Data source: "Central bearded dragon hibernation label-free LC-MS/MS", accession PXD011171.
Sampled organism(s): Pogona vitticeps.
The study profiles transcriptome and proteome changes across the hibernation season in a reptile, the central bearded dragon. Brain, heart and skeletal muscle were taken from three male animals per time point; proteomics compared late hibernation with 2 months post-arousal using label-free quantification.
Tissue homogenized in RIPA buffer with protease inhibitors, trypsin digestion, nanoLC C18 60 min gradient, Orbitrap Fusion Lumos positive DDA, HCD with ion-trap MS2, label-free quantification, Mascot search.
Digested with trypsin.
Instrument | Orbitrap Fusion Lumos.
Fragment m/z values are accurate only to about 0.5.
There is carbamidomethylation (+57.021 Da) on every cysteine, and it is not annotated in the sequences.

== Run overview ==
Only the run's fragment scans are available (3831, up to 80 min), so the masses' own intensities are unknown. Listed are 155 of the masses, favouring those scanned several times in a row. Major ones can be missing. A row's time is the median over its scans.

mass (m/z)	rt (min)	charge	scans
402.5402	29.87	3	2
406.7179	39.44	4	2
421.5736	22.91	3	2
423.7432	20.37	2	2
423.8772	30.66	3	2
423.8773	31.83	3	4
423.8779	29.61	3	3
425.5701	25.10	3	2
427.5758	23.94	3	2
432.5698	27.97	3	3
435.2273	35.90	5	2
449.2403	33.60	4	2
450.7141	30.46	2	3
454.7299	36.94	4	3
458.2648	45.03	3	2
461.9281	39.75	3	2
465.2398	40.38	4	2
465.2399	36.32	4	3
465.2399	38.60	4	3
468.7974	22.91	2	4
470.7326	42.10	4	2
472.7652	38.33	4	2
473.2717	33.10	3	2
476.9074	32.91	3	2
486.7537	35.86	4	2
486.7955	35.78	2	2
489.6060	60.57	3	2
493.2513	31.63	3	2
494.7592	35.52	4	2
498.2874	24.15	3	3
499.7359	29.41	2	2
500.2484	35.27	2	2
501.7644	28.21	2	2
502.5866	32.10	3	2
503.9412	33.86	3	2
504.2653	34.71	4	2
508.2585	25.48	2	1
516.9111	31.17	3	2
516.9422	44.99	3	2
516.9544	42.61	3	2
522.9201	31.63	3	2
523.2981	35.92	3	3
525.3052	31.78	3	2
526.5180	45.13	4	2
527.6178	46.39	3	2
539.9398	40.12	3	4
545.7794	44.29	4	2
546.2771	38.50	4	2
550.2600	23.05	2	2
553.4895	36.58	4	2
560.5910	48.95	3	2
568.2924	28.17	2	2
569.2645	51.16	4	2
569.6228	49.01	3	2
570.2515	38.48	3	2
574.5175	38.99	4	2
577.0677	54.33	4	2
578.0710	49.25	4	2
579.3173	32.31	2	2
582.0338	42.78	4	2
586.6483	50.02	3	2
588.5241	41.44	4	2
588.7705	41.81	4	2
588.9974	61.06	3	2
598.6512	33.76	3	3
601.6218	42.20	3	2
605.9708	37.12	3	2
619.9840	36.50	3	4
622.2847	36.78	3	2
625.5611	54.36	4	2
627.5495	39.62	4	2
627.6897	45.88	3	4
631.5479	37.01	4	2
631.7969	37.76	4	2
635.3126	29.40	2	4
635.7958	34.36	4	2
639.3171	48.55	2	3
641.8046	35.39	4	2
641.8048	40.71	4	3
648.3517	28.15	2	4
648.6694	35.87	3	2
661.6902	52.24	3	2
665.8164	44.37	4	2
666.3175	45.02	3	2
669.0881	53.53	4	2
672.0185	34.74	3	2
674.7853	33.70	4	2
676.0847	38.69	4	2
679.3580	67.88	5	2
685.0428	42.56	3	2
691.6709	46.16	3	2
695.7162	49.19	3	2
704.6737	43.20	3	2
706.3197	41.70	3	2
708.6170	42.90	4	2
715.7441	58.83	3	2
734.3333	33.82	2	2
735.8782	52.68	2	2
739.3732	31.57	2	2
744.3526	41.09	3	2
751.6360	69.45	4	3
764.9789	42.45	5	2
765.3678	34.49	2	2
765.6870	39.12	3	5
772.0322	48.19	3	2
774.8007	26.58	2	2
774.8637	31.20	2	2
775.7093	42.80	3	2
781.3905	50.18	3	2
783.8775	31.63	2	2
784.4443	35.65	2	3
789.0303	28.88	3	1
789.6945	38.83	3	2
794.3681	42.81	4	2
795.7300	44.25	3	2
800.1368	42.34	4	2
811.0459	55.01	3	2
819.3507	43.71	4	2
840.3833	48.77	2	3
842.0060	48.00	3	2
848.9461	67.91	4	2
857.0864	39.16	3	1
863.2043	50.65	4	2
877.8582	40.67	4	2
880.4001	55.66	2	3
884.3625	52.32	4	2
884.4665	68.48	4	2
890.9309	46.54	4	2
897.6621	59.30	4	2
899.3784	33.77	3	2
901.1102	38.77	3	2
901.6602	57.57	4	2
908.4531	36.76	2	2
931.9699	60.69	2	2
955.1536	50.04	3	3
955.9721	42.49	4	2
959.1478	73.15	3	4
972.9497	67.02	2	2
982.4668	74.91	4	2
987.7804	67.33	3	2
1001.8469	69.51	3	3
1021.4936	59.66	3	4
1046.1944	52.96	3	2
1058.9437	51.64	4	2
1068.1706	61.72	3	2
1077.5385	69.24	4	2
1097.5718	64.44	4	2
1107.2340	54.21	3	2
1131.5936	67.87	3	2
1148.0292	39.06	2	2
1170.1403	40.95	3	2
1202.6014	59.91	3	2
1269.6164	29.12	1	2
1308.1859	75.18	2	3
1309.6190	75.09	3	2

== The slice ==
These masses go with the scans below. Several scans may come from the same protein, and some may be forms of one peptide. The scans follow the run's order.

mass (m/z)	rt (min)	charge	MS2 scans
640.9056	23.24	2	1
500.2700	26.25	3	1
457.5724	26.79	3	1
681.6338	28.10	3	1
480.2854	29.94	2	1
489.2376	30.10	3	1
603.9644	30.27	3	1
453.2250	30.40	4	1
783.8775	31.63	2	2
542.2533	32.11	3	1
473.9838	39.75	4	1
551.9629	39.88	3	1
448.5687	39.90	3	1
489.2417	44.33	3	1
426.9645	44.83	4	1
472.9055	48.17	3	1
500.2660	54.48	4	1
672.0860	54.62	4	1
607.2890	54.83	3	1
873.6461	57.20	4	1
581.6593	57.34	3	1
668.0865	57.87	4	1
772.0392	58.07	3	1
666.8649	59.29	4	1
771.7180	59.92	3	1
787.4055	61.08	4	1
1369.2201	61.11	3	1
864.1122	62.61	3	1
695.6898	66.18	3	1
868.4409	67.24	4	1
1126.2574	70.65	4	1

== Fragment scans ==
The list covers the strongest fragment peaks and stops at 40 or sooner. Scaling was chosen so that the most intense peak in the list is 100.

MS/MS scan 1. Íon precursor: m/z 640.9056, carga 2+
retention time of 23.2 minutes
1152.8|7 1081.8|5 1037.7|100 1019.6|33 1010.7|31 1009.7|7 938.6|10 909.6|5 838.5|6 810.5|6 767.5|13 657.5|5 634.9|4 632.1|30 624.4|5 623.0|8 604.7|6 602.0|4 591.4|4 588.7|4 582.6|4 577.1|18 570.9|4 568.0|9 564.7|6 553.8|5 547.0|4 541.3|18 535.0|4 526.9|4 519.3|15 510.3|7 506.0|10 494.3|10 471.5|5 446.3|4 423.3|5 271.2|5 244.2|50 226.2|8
Identified fragments: no ion series assigned
Rank 1: unknown

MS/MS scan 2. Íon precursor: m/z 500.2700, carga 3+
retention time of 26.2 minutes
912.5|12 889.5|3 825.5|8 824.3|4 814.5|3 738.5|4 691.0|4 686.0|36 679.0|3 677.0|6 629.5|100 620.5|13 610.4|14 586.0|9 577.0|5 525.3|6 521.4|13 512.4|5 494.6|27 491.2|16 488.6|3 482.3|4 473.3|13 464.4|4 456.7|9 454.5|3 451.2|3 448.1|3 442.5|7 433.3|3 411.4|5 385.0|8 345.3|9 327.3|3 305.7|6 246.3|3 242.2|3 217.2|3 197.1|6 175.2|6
Identified fragments: y1 = 175.2; b2 = 242.2; y2 = 246.3; y5++ = 305.7; y3-H2O = 327.3; y3 = 345.3; y8++ = 456.7; y4 = 473.3; precursor-H2O+++ = 494.6; y9++ = 521.4; y10++ = 586.0; y5 = 610.4; y11-H2O++ = 620.5; y11++ = 629.5; y12++ = 686.0; y6 = 738.5; y7 = 825.5; b8 = 889.5; y8 = 912.5
Rank 1: KISEESSQHKVAR (99%)
Source protein: Spectrin beta chain (SPTB, A0ABM5F7S3)

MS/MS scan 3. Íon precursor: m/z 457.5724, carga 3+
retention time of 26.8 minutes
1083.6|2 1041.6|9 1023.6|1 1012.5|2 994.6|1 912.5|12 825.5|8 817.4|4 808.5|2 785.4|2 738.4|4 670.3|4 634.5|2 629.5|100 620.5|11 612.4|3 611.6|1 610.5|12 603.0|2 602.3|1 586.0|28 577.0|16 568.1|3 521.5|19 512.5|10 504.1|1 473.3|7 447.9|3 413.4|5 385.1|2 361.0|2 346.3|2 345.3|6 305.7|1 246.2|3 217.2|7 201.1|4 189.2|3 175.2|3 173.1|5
Relative to scan 2, the neutral mass is about 128.09 Da lighter. Shared peaks include scan 2's y4, y5, y6, y7, y8, y9++, y10++ and y11++.
Identified fragments: y1 = 175.2; b2 = 201.1; y2 = 246.2; y3 = 345.3; y7++ = 413.4; y8-H2O++ = 447.9; y4 = 473.3; y9-H2O++ = 512.5; y9++ = 521.5; y10-H2O++ = 577.0; y10++ = 586.0; y5 = 610.5; y5 isotope = 611.6; y11-H2O++ = 620.5; y11++ = 629.5; y6 = 738.4; y7 = 825.5; y8 = 912.5; y9 = 1041.6
Rank 1: ISEESSQHKVAR (99%)
Source protein: Spectrin beta chain (SPTB, A0ABM5F7S3)

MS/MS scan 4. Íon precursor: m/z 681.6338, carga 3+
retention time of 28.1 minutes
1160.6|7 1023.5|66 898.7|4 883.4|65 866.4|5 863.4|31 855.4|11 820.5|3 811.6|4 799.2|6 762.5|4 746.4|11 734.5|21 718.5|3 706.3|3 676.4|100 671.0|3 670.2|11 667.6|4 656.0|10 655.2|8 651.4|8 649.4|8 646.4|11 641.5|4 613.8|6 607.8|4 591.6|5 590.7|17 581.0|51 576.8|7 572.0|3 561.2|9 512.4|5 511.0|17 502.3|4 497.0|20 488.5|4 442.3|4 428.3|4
Identified fragments: b7++ = 442.3; b8++ = 511.0; y9++ = 512.4; y14+++ = 561.2; y10++ = 581.0; b9++ = 590.7; b10-H2O++ = 646.4; y11++ = 649.4; b10++ = 655.2; y12++ = 706.3; y7 = 734.5; b6 = 746.4; b14++ = 820.5; a7 = 855.4; y8 = 863.4; b7-NH3 = 866.4; b7 = 883.4; y15++ = 898.7; y9 = 1023.5; y10 = 1160.6
Rank 1: SCDRINHHCEGSSVQTR (99%)
Source protein: Thrombospondin-1 isoform X1 (THBS1, A0A6J0TZG4)

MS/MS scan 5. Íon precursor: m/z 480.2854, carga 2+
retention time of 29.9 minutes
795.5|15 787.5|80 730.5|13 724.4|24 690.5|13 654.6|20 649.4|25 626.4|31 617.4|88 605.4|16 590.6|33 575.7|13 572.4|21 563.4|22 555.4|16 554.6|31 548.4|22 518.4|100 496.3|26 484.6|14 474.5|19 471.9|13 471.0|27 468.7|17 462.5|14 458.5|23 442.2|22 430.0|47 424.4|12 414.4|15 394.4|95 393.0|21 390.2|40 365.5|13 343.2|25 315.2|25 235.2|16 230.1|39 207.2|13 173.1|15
Identified fragments: b2 = 173.1; b3 = 230.1; a4 = 315.2; b4 = 343.2; y4 = 390.2; y8++ = 394.4; y9++ = 430.0; b5 = 442.2; y5 = 518.4; y6 = 617.4; y7 = 730.5; y8 = 787.5
Rank 1: TAGLVKASGR (99%)
Source protein: Inter-alpha-trypsin inhibitor heavy chain H3 (LOC110080622, A0ABM5FCM8)

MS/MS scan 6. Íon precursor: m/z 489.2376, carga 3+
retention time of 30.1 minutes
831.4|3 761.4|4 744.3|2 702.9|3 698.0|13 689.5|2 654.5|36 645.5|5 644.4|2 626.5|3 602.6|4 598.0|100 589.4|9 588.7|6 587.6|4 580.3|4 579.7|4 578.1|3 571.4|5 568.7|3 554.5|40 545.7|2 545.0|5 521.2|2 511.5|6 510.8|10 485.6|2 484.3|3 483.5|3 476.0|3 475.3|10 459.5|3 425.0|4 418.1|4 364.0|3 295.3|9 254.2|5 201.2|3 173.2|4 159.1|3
Identified fragments: b2 = 159.1; b3-H2O = 254.2; y5++ = 295.3; y8++ = 425.0; y9++ = 475.3; y10++ = 510.8; y11++ = 554.5; y5-H2O = 571.4; y5 = 589.4; y12++ = 598.0; y13++ = 654.5; y14++ = 698.0; y7 = 761.4
Rank 1: ASLSSATSGDGNRSR (99%)
Source protein: Protein NDRG2 (NDRG2, A0A6J0UQN3)

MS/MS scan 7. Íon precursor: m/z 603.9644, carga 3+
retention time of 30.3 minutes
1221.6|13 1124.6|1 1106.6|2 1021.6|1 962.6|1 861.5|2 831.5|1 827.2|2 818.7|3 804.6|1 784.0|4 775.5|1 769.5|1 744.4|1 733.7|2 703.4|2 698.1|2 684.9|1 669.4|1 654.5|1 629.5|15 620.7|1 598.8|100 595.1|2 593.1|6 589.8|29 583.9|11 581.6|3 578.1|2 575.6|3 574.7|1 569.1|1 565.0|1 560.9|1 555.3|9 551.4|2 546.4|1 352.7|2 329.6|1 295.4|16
Identified fragments: y5++ = 295.4; y16++ = 784.0; b17++ = 818.7; b9 = 861.5; b13 = 1221.6
Rank 1: SRTASLSSATSGDGNRSR (99%)
Source protein: Protein NDRG2 (NDRG2, A0A6J0UQN3)

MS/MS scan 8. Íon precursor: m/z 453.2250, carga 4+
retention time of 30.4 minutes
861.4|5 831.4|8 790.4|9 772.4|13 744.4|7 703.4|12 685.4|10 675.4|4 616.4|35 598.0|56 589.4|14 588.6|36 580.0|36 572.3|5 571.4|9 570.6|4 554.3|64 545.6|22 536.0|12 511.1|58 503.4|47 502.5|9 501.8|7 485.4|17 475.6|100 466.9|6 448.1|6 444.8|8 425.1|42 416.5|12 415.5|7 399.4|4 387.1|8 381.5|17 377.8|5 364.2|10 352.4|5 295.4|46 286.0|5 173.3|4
Against scan 6, this peptide measures about 344.18 Da heavier. The peaks in common include scan 6's y5, y5++, y9++, y10++ and y12++. Shifted by that mass: scan 6's b2 to 503.4 (b5 here).
Identified fragments: b3++ = 173.3; y5++ = 295.4; b7++ = 352.4; y7++ = 381.5; y9++ = 475.6; b5-H2O = 485.4; y10-H2O++ = 501.8; b5 = 503.4; y10++ = 511.1; y5-H2O = 571.4; y5 = 589.4; y12++ = 598.0; b6 = 616.4; a7 = 675.4; b7-H2O = 685.4; b7 = 703.4; y7-NH3 = 744.4; b8-H2O = 772.4; b8 = 790.4; y8-NH3 = 831.4; b9 = 861.4
Rank 1: SRTASLSSATSGDGNRSR (99%)
Source protein: Protein NDRG2 (NDRG2, A0A6J0UQN3)

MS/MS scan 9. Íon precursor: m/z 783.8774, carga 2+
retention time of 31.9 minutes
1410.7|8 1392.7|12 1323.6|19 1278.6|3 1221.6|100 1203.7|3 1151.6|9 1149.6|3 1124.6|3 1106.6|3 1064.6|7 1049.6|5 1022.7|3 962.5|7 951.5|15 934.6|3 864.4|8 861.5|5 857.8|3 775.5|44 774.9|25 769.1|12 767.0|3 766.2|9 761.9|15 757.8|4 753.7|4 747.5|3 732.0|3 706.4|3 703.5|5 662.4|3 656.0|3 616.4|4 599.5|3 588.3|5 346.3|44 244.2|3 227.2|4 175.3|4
Compared with scan 8, this peptide measures about 243.13 Da lighter. The peaks in common include scan 8's b6, b7 and b9. Moved by the same mass: that scan's y5 to 346.3 (y3 here).
Identified fragments: y1 = 175.3; b2-NH3 = 227.2; b2 = 244.2; y3 = 346.3; b6 = 616.4; y14++ = 662.4; b7 = 703.5; y7 = 706.4; precursor-H2O++ = 774.9; b9 = 861.5; y9 = 864.4; y10 = 951.5; b10 = 962.5; b11 = 1049.6; y11 = 1064.6; b12 = 1106.6; y12 = 1151.6; b13-H2O = 1203.7; b13 = 1221.6; b14 = 1278.6; y14 = 1323.6; b15 = 1392.7
Rank 1: SRTASLSSATSGDGNR (99%)
Source protein: Protein NDRG2 (NDRG2, A0A6J0UQN3)

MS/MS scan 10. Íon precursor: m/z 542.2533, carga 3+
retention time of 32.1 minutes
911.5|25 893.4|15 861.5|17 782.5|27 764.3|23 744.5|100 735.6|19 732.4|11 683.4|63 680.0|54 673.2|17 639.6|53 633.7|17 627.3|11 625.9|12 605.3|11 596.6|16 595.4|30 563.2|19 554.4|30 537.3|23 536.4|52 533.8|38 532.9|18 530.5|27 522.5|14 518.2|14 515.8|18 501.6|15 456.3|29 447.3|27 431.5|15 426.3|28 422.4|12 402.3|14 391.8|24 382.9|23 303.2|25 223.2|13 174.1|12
Identified fragments: b6++ = 382.9; y7++ = 431.5; b7++ = 447.3; b8++ = 515.8; precursor-H2O+++ = 536.4; y5 = 595.4; b10++ = 625.9; y11++ = 680.0; y6 = 732.4; y12-H2O++ = 735.6; y12++ = 744.5; b6 = 764.3; y7 = 861.5; b7 = 893.4
Rank 1: HEERPDEHGYISR (99%)
Source protein: Heat shock protein beta-6 (HSPB6, A0A6J0VBQ9)

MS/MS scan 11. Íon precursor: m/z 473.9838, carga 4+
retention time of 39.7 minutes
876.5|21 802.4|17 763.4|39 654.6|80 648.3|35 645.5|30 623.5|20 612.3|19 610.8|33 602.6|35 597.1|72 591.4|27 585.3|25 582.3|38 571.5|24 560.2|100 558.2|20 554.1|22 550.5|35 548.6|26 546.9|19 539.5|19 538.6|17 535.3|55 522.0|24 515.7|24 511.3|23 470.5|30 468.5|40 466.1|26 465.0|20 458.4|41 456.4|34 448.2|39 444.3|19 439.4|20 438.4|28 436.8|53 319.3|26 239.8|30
Identified fragments: y3 = 319.3; y4 = 448.2; y14+++ = 522.0; y5 = 535.3; y15+++ = 560.2; y16+++ = 602.6; b11++ = 623.5; y6 = 648.3; y7 = 763.4; b7 = 802.4; y8 = 876.5
Rank 1: SQDRPMSSKLDLSESGR (99%)
Source protein: Zinc finger protein 638 isoform X2 (ZNF638, A0ABM5GKU6)

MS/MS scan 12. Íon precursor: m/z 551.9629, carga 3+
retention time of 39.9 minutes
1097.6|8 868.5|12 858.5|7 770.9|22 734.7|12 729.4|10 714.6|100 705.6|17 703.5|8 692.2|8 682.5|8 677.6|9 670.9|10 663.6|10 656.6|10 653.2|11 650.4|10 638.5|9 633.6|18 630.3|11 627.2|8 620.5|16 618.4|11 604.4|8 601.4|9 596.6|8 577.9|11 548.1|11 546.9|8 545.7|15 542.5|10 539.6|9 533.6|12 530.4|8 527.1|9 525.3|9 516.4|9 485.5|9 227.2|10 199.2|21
Identified fragments: a2 = 199.2; b2 = 227.2; y12++ = 620.5; a7 = 630.3; y6 = 638.5; y13++ = 670.9; y14-H2O++ = 705.6; y14++ = 714.6; y15++ = 770.9; y8 = 868.5; y10 = 1097.6
Rank 1: IISTAATKTESSVMSK (90%)
Source protein: Vesicle-associated membrane protein-associated protein B/C (VAPB, A0ABM5G5I6)

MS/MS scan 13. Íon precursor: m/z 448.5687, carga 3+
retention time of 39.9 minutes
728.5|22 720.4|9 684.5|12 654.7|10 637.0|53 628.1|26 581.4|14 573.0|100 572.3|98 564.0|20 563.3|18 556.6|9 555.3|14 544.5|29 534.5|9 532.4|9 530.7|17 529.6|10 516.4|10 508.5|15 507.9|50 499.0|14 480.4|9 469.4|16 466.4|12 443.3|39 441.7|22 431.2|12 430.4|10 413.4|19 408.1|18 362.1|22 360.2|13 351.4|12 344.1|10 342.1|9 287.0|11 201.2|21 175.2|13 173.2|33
Identified fragments: a2 = 173.2; y1 = 175.2; b2 = 201.2; y5++ = 351.4; y6++ = 408.1; y7++ or b8++ = 443.3; y8++ = 507.9; y4 or y9++ = 572.3; y10++ = 637.0
Rank 1: AEEEALELQRR (99%)
Source protein: Plectin isoform X1 (PLEC, A0A6J0ULI9)

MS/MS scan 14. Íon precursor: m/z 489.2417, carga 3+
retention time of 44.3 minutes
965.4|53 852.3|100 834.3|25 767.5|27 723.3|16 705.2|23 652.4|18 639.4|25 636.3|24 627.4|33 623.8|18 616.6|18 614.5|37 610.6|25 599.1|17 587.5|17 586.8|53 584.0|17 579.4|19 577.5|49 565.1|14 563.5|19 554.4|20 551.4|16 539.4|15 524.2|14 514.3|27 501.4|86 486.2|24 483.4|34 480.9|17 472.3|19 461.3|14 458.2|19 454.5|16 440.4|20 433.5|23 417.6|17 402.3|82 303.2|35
Identified fragments: y3 = 303.2; y4 = 402.3; y5 = 501.4; b4 = 579.4; y6 = 614.5; b5 = 636.3; b6 = 723.3; b7-H2O = 834.3; b7 = 852.3; b8 = 965.4
Rank 1: HYYDGSEIVVAGR (99%)
Source protein: Inter-alpha-trypsin inhibitor heavy chain H3 (LOC110080622, A0ABM5FCM8)

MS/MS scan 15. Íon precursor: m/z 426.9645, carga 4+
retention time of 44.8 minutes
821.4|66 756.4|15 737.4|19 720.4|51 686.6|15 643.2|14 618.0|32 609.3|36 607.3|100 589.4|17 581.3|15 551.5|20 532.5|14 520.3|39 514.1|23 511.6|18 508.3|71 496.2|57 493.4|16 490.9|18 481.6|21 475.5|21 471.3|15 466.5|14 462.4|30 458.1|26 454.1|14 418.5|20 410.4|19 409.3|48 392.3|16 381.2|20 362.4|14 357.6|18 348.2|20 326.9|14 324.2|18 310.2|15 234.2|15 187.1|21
Identified fragments: y2 = 234.2; y3 = 348.2; y8++ = 475.5; b9++ = 493.4; y4 = 508.3; y14+++ or b14+++ = 520.3; y10++ or y5-H2O = 589.4; y5 = 607.3; y11++ = 618.0; b6 = 643.2; y12++ = 686.6; y6 = 720.4; b7 = 756.4; y7 = 821.4
Rank 1: FDAHGDIKTIVCNSK (99%)
Source protein: Galectin (LGALS1, A0A6J0T442)

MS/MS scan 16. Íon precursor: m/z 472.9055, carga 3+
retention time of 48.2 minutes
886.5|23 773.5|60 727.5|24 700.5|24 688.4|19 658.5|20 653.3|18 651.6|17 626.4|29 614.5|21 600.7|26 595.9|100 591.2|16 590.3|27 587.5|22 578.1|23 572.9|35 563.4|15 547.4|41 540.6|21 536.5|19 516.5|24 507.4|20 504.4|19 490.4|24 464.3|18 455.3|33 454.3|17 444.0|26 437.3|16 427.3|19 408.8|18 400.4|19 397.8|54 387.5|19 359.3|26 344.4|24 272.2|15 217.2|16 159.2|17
Identified fragments: imm W = 159.2; b2 = 217.2; y6++ or b7-H2O++ = 387.5; y7++ = 444.0; y5 = 626.4; y11++ = 658.5; y6 = 773.5; y7 = 886.5
Rank 1: TDGAWIFGEHKR (85%)
Source protein: Plasminogen (LOC110087374, A0ABM5FZ67)

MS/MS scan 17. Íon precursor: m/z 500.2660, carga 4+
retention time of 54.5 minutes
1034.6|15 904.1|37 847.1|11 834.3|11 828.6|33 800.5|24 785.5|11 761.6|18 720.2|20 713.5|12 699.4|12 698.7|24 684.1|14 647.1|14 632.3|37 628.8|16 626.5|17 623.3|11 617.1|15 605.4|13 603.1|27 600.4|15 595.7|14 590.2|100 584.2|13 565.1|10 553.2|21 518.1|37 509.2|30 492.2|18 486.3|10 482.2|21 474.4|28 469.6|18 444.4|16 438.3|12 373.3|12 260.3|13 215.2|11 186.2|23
Identified fragments: a2 = 186.2; y2 = 260.3; y3 = 373.3; y4 = 444.4; y9++ = 469.6; y10++ = 518.1; y15+++ = 553.2; b11++ or y17+++ = 628.8; y13++ = 720.2; y14++ = 785.5; y8 = 800.5; y15++ = 828.6; y10 = 1034.6
Rank 1: NVQSMFKEPHGADIALLK (99%)
Source protein: Plasminogen (LOC110087374, A0ABM5FZ67)

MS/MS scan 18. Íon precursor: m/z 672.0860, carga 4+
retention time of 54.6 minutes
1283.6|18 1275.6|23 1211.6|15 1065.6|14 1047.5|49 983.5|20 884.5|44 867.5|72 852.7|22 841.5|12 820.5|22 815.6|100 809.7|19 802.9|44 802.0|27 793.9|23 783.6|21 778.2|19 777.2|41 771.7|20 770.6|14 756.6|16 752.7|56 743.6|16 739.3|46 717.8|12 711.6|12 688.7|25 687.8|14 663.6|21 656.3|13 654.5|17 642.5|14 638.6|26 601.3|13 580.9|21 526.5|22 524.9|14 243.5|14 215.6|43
Identified fragments: b2 = 243.5; y4 = 526.5; y9++ = 580.9; y15+++ = 601.3; y10++ = 638.6; y5 = 654.5; y11++ = 687.8; y19+++ = 739.3; y12-H2O++ or a7 = 743.6; y12++ = 752.7; b7 or y20-H2O+++ = 771.7; y6 = 783.6; y13++ = 802.0; y14++ = 852.7; b8-H2O or y7-NH3 = 867.5; y7 = 884.5; y8 = 1047.5; b10-H2O = 1065.6; y10 = 1275.6
Rank 1: EILDSRGNPTVEVDLYTEKGM[Oxidation]FR (99%)
Source protein: Alpha-enolase (ENO2, A0A6J0UNW7)

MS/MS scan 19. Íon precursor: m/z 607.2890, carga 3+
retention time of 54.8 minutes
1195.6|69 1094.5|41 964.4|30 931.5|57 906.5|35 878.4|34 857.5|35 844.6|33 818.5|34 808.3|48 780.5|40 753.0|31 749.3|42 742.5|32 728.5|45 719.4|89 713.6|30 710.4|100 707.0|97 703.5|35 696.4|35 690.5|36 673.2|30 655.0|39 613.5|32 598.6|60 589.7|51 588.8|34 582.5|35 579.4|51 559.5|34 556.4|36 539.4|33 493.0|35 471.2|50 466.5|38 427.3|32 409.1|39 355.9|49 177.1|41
Identified fragments: a2 = 177.1; y8++ = 466.5; y4 = 471.2; y10++ = 598.6; y11++ = 655.0; y12++ = 728.5; y13++ = 808.3; y7 = 844.6; y8 = 931.5; y9 = 1094.5; y10 = 1195.6
Rank 1: GFCFITYSDEEPVKK (99%)
Source protein: Heterogeneous nuclear ribonucleoprotein D-like (HNRNPDL, A0A6J0UFC2)

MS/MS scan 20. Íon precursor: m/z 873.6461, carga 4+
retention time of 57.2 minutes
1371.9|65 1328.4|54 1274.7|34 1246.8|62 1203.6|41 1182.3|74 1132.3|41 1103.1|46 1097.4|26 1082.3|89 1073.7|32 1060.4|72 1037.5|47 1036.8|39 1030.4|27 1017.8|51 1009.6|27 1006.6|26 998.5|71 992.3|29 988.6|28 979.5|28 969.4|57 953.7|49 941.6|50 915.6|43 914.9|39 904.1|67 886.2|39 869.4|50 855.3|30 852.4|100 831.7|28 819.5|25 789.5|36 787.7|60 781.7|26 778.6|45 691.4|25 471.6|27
Identified fragments: y8++ = 471.6; y6 = 691.4; y7 = 778.6; y14++ = 789.5; b8-H2O = 819.5; y22+++ = 831.7; precursor-H2O++++ = 869.4; y23+++ = 886.2; y16++ = 904.1; y24+++ = 914.9; y8 = 941.6; y17++ = 953.7; y25+++ = 969.4; y26-H2O+++ or b18-H2O++ = 992.3; y26+++ = 998.5; y18++ = 1017.8; y28+++ = 1060.4; y19++ = 1082.3; y29-H2O+++ = 1097.4; y21++ = 1182.3; y10 = 1203.6; y22++ = 1246.8; y11 = 1274.7; y23++ = 1328.4; y24++ = 1371.9
Rank 1: SPEADSYSYETVEQVTKSSEAFDYSSEKATR (99%)
Source protein: Microtubule-associated protein 1B (MAP1B, A0A6J0TBL4)

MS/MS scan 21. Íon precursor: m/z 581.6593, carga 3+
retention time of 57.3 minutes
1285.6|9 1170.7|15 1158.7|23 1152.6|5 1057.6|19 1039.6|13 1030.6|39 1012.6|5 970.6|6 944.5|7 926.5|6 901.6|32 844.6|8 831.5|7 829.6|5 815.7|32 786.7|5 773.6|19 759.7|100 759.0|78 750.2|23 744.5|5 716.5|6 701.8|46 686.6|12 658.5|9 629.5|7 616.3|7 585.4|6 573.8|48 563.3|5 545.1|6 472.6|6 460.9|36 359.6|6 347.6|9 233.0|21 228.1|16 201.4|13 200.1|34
Identified fragments: y3 = 347.6; b6 = 585.4; y12++ = 629.5; y6 = 686.6; y14++ = 701.8; y15-H2O++ = 750.2; y15++ = 759.0; y7 = 773.6; y16++ = 815.7; y8 = 844.6; y9 = 901.6; b10 = 970.6; y10-H2O = 1012.6; y10 = 1030.6; b11-H2O = 1039.6; b11 = 1057.6; b12-H2O = 1152.6; y11 = 1158.7; b12 = 1170.7
Rank 1: LIDSGVKEGASLLLDGR (99%)
Source protein: methylmalonate-semialdehyde dehydrogenase (CoA acylating) (ALDH6A1, A0A6J0UXF8)

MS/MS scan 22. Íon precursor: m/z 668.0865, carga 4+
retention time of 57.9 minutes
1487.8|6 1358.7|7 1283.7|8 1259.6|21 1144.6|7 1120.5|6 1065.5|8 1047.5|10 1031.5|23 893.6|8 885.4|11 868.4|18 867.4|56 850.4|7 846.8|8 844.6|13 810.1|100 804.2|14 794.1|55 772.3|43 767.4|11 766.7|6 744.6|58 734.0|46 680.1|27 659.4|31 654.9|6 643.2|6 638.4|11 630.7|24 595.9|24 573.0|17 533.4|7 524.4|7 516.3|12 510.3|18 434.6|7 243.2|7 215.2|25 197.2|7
Compared with scan 18, the neutral mass is about 16.00 Da lighter. Shared peaks include that scan's b2. Moved by the same mass, divided by the ion's charge: that scan's y4 to 510.3, y5 to 638.4, y6 to 767.4, y8 to 1031.5, y9++ to 573.0.
Identified fragments: a2 = 215.2; b2 = 243.2; y4 = 510.3; y8++ = 516.3; y9++ = 573.0; y15+++ = 595.9; y10++ = 630.7; y5 = 638.4; y11++ = 680.1; y19+++ = 734.0; y12++ = 744.6; y6 = 767.4; y20+++ = 772.3; y13++ = 794.1; y21+++ = 810.1; y14++ = 844.6; y7-H2O = 850.4; b8-H2O = 867.4; b8 = 885.4; y8 = 1031.5; y18-H2O++ = 1047.5; b10-H2O = 1065.5; y9 = 1144.6; y10 = 1259.6; a12 = 1283.7; y11 = 1358.7; y12 = 1487.8
Rank 1: EILDSRGNPTVEVDLYTEKGMFR (99%)
Source protein: Alpha-enolase (ENO2, A0A6J0UNW7)

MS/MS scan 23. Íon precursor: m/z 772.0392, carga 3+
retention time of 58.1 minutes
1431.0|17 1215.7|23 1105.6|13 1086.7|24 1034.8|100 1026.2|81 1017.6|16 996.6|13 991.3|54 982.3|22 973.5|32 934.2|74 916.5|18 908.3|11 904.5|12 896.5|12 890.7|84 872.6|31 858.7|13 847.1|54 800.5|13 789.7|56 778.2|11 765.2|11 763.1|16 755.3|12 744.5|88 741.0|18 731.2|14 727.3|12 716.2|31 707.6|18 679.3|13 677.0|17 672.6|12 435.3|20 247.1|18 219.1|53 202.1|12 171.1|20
Identified fragments: a2 = 219.1; b2 = 247.1; y3 = 435.3; y11++ = 672.6; y12++ = 716.2; y6 = 744.5; y13++ = 789.7; y14++ = 847.1; y7 = 872.6; y15++ = 890.7; y16++ = 934.2; y8 = 973.5; y17++ = 991.3; y18++ = 1034.8; y9 = 1086.7; y10 = 1215.7
Rank 1: DMSNSSDFSQELTKPLVYPR (99%)
Source protein: Microtubule-associated protein 1S (MAP1S, A0ABM5ELQ9)

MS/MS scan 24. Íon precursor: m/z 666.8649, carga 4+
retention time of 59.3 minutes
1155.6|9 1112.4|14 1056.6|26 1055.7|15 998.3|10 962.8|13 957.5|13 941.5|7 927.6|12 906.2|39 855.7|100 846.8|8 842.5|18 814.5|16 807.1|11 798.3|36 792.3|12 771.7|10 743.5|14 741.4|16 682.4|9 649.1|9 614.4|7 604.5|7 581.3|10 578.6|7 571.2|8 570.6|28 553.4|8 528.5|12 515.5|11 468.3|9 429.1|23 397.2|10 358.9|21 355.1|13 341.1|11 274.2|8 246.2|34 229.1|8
Identified fragments: a2 = 246.2; b2 = 274.2; y4 = 515.5; y9++ = 528.5; y16+++ = 604.5; b7 = 741.4; y13++ = 771.7; y14++ = 807.1; y7 = 814.5; y15++ = 855.7; y16++ = 906.2; y8 = 927.6; y17++ = 962.8; y18++ = 998.3; y9 = 1055.7; y20++ = 1112.4
Rank 1: CIPALDALTPANEDQKIGIEIVKR (99%)
Source protein: 60 kDa heat shock protein, mitochondrial (HSPD1, A0ABM5EQQ7)

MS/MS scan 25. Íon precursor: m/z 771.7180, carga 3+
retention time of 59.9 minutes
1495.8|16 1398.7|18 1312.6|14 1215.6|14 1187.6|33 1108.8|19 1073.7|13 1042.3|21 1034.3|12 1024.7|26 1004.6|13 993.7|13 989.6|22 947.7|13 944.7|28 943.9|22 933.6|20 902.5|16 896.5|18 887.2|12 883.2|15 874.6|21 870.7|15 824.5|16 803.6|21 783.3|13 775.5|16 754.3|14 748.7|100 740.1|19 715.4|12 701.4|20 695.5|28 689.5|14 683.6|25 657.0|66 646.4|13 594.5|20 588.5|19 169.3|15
Identified fragments: y10++ = 594.5; y5 = 646.4; y17-H2O+++ = 657.0; b6 = 689.5; y13++ = 748.7; y6 = 775.5; y15++ = 870.7; y7 = 874.6; y16++ = 943.9; y8 = 989.6; y17++ = 993.7; y18++ = 1042.3; y9-NH3 = 1073.7; y10 = 1187.6; y12 = 1398.7; y13 = 1495.8
Rank 1: MVPVFDEPPNPTDVEETLKR (99%)
Source protein: Tropomodulin-3-like isoform X1 (LOC110077225, A0ABM5EYX4)

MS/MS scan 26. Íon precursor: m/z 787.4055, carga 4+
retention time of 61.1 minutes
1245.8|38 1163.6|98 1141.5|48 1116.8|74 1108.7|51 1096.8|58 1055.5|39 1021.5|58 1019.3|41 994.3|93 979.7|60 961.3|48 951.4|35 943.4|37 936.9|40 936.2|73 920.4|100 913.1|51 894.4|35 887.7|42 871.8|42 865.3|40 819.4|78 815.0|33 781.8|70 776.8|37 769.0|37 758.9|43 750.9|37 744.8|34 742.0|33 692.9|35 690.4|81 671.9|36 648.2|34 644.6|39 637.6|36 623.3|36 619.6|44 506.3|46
Identified fragments: y4 = 506.3; y6 = 690.4; b14++ = 815.0; y7 = 819.4; y8 = 920.4; b16++ = 936.2; y11 = 1163.6
Rank 1: AVEEKACNCLLLKVNQIGSVTEAIQACK (90%)
Source protein: Alpha-enolase (ENO2, A0A6J0UNW7)

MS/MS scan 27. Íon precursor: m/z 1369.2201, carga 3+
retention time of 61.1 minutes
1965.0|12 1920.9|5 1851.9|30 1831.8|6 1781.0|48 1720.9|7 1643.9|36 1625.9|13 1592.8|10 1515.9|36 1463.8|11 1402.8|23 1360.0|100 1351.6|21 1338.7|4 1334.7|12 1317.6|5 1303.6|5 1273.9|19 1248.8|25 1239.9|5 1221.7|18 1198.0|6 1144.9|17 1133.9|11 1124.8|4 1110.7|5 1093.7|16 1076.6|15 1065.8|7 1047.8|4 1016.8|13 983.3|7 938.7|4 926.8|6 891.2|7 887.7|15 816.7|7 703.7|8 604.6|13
Identified fragments: no ion series assigned
Rank 1: none found

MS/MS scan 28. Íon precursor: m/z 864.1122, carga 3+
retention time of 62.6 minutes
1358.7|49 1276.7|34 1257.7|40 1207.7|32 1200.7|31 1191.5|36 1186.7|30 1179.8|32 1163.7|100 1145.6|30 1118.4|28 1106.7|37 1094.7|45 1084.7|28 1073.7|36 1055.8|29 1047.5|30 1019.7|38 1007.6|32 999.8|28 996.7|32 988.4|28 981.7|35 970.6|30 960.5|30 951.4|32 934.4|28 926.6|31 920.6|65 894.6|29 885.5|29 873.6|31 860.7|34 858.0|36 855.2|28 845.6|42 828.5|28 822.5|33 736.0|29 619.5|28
Identified fragments: y5 = 619.5; b7-NH3 = 828.5; b7 = 845.6; y16++ = 873.6; y8 = 920.6; b17++ = 951.4; y9 = 1019.7; y10 = 1106.7; y11 = 1163.7; b10 = 1186.7; y12 = 1276.7
Rank 1: ACNCLLLKVNQIGSVTEAIQACK (90%)
Source protein: Alpha-enolase (ENO2, A0A6J0UNW7)

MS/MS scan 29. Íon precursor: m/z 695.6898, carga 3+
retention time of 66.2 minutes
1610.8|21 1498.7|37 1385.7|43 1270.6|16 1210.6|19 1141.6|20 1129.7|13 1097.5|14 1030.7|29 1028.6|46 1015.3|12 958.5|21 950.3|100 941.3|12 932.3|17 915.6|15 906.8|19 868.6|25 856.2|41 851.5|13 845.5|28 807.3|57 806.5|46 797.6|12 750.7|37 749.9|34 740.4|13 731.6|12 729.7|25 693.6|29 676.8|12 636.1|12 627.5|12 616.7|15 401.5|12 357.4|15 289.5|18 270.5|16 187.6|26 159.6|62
Identified fragments: y3 = 289.5; y11++ = 636.1; y12++ = 693.6; y7 = 731.6; y13++ = 749.9; b8-H2O or y14-H2O++ = 797.6; y14++ = 806.5; b14++ = 807.3; y8-NH3 = 851.5; y15++ = 856.2; y8 = 868.6; y16++ = 906.8; y17-H2O++ = 941.3; y17++ = 950.3; y9 = 1028.6; y10 = 1141.6; y11 = 1270.6; y12 = 1385.7; y13 = 1498.7
Rank 1: SVSTVLLDEICHEEAIAAK (99%)
Source protein: Alpha-fetoprotein-like (LOC110089918, A0A6J0V7Y0)

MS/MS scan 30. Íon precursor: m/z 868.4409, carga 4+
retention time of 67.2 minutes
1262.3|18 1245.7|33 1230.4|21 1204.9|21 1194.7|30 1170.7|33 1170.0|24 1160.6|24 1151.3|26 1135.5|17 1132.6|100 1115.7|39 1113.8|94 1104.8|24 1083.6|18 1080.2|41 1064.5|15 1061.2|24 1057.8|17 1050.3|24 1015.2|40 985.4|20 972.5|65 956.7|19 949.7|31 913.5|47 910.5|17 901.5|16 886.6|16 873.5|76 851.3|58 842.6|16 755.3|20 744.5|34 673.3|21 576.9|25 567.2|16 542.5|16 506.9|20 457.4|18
Identified fragments: b9++ = 457.4; b10++ = 506.9; b11++ = 542.5; y6 = 673.3; y7 = 744.5; b7 = 755.3; b8 = 842.6; y8 = 873.5; b9 = 913.5; b20++ = 949.7; y9 = 972.5; y30+++ = 1015.2; y20++ = 1080.2; b11 = 1083.6; b23-H2O++ = 1104.8; b23++ = 1113.8; y21++ = 1115.7; y10 = 1132.6; y22++ = 1151.3; b24++ = 1170.0; y23++ = 1194.7; y24++ = 1230.4; y11 = 1245.7
Rank 1: ANLEKAQSAVASAADEAAKAEAQICVEANEAIVK (99%)
Source protein: ATP synthase F(1) complex subunit delta, mitochondrial (ATP5F1D, A0A6J0SS76)

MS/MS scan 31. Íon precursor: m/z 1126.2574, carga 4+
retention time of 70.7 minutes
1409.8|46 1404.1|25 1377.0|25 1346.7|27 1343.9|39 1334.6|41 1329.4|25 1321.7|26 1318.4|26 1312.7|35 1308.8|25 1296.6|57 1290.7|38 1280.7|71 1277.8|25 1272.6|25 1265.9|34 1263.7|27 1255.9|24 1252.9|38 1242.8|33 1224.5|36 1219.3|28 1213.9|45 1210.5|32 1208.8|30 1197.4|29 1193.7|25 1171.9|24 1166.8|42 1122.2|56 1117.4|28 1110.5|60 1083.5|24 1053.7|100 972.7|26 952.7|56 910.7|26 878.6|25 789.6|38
Identified fragments: y6 = 789.6; y7 = 952.7; y8 = 1053.7; b9-NH3 = 1110.5; y9 = 1166.8; y10 = 1280.7; y11 = 1409.8
Rank 1: GYFNEEMQQTLSDPSDDTKGFFDPNTQENLTYLQLMER (60%)
Source protein: Plectin isoform X1 (PLEC, A0A6J0ULI9), if the peptide is right

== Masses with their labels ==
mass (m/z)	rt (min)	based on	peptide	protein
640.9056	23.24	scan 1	not assigned	-
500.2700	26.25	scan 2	KISEESSQHKVAR	SPTB
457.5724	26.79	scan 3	ISEESSQHKVAR	SPTB
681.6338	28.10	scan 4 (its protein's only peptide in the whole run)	SCDRINHHCEGSSVQTR	THBS1 (rests on one peptide)
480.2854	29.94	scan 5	TAGLVKASGR	Inter-alpha-trypsin inhibitor heavy chain H3 (A0ABM5FCM8)
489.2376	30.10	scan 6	ASLSSATSGDGNRSR	NDRG2
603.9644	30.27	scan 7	SRTASLSSATSGDGNRSR	NDRG2
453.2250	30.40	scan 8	SRTASLSSATSGDGNRSR	NDRG2
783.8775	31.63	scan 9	SRTASLSSATSGDGNR	NDRG2
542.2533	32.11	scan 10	HEERPDEHGYISR	HSPB6
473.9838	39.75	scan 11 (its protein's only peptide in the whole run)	SQDRPMSSKLDLSESGR	ZNF638 (rests on one peptide)
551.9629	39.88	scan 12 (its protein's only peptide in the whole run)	IISTAATKTESSVMSK	VAPB (rests on one peptide)
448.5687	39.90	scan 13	AEEEALELQRR	PLEC
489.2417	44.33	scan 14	HYYDGSEIVVAGR	Inter-alpha-trypsin inhibitor heavy chain H3 (A0ABM5FCM8)
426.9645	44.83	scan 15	FDAHGDIKTIVCNSK	LGALS1
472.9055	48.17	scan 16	TDGAWIFGEHKR	Plasminogen (A0ABM5FZ67)
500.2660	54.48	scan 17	NVQSMFKEPHGADIALLK	Plasminogen (A0ABM5FZ67)
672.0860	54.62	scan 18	EILDSRGNPTVEVDLYTEKGM[Oxidation]FR	ENO2
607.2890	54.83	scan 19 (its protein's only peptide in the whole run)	GFCFITYSDEEPVKK	HNRNPDL (rests on one peptide)
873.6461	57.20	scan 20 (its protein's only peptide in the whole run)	SPEADSYSYETVEQVTKSSEAFDYSSEKATR	MAP1B (rests on one peptide)
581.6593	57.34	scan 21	LIDSGVKEGASLLLDGR	ALDH6A1
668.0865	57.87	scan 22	EILDSRGNPTVEVDLYTEKGMFR	ENO2
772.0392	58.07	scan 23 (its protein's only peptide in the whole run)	DMSNSSDFSQELTKPLVYPR	MAP1S (rests on one peptide)
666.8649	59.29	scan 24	CIPALDALTPANEDQKIGIEIVKR	HSPD1
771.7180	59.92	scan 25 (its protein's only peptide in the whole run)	MVPVFDEPPNPTDVEETLKR	Tropomodulin-3-like isoform X1 (A0ABM5EYX4) (rests on one peptide)
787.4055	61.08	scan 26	AVEEKACNCLLLKVNQIGSVTEAIQACK	ENO2
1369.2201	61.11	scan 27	not assigned	-
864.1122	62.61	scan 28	ACNCLLLKVNQIGSVTEAIQACK	ENO2
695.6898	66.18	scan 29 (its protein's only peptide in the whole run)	SVSTVLLDEICHEEAIAAK	Alpha-fetoprotein-like (A0A6J0V7Y0) (rests on one peptide)
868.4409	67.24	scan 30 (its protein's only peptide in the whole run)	ANLEKAQSAVASAADEAAKAEAQICVEANEAIVK	ATP5F1D (rests on one peptide)
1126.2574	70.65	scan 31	GYFNEEMQQTLSDPSDDTKGFFDPNTQENLTYLQLMER (uncertain)	PLEC, if the peptide is right

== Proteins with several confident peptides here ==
- Scans 2 and 3: 2 peptides of Spectrin beta chain (SPTB, A0ABM5F7S3). These scans cover residues 2084-2096 of its 2355 residues.
- Scans 5 and 14: 2 peptides of Inter-alpha-trypsin inhibitor heavy chain H3 (LOC110080622, A0ABM5FCM8). These scans cover residues 124-133 and 493-505 of its 895 residues.
- Scans 6, 7, 8 and 9: 3 peptides of Protein NDRG2 (NDRG2, A0A6J0UQN3). These scans cover residues 343-360 of its 384 residues.
- Scans 16 and 17: 2 peptides of Plasminogen (LOC110087374, A0ABM5FZ67). These scans cover residues 28-39 and 655-672 of its 812 residues.
- Scans 18, 22, 26 and 28: 3 peptides of Alpha-enolase (ENO2, A0A6J0UNW7). These scans cover residues 10-32 and 331-358 of its 434 residues.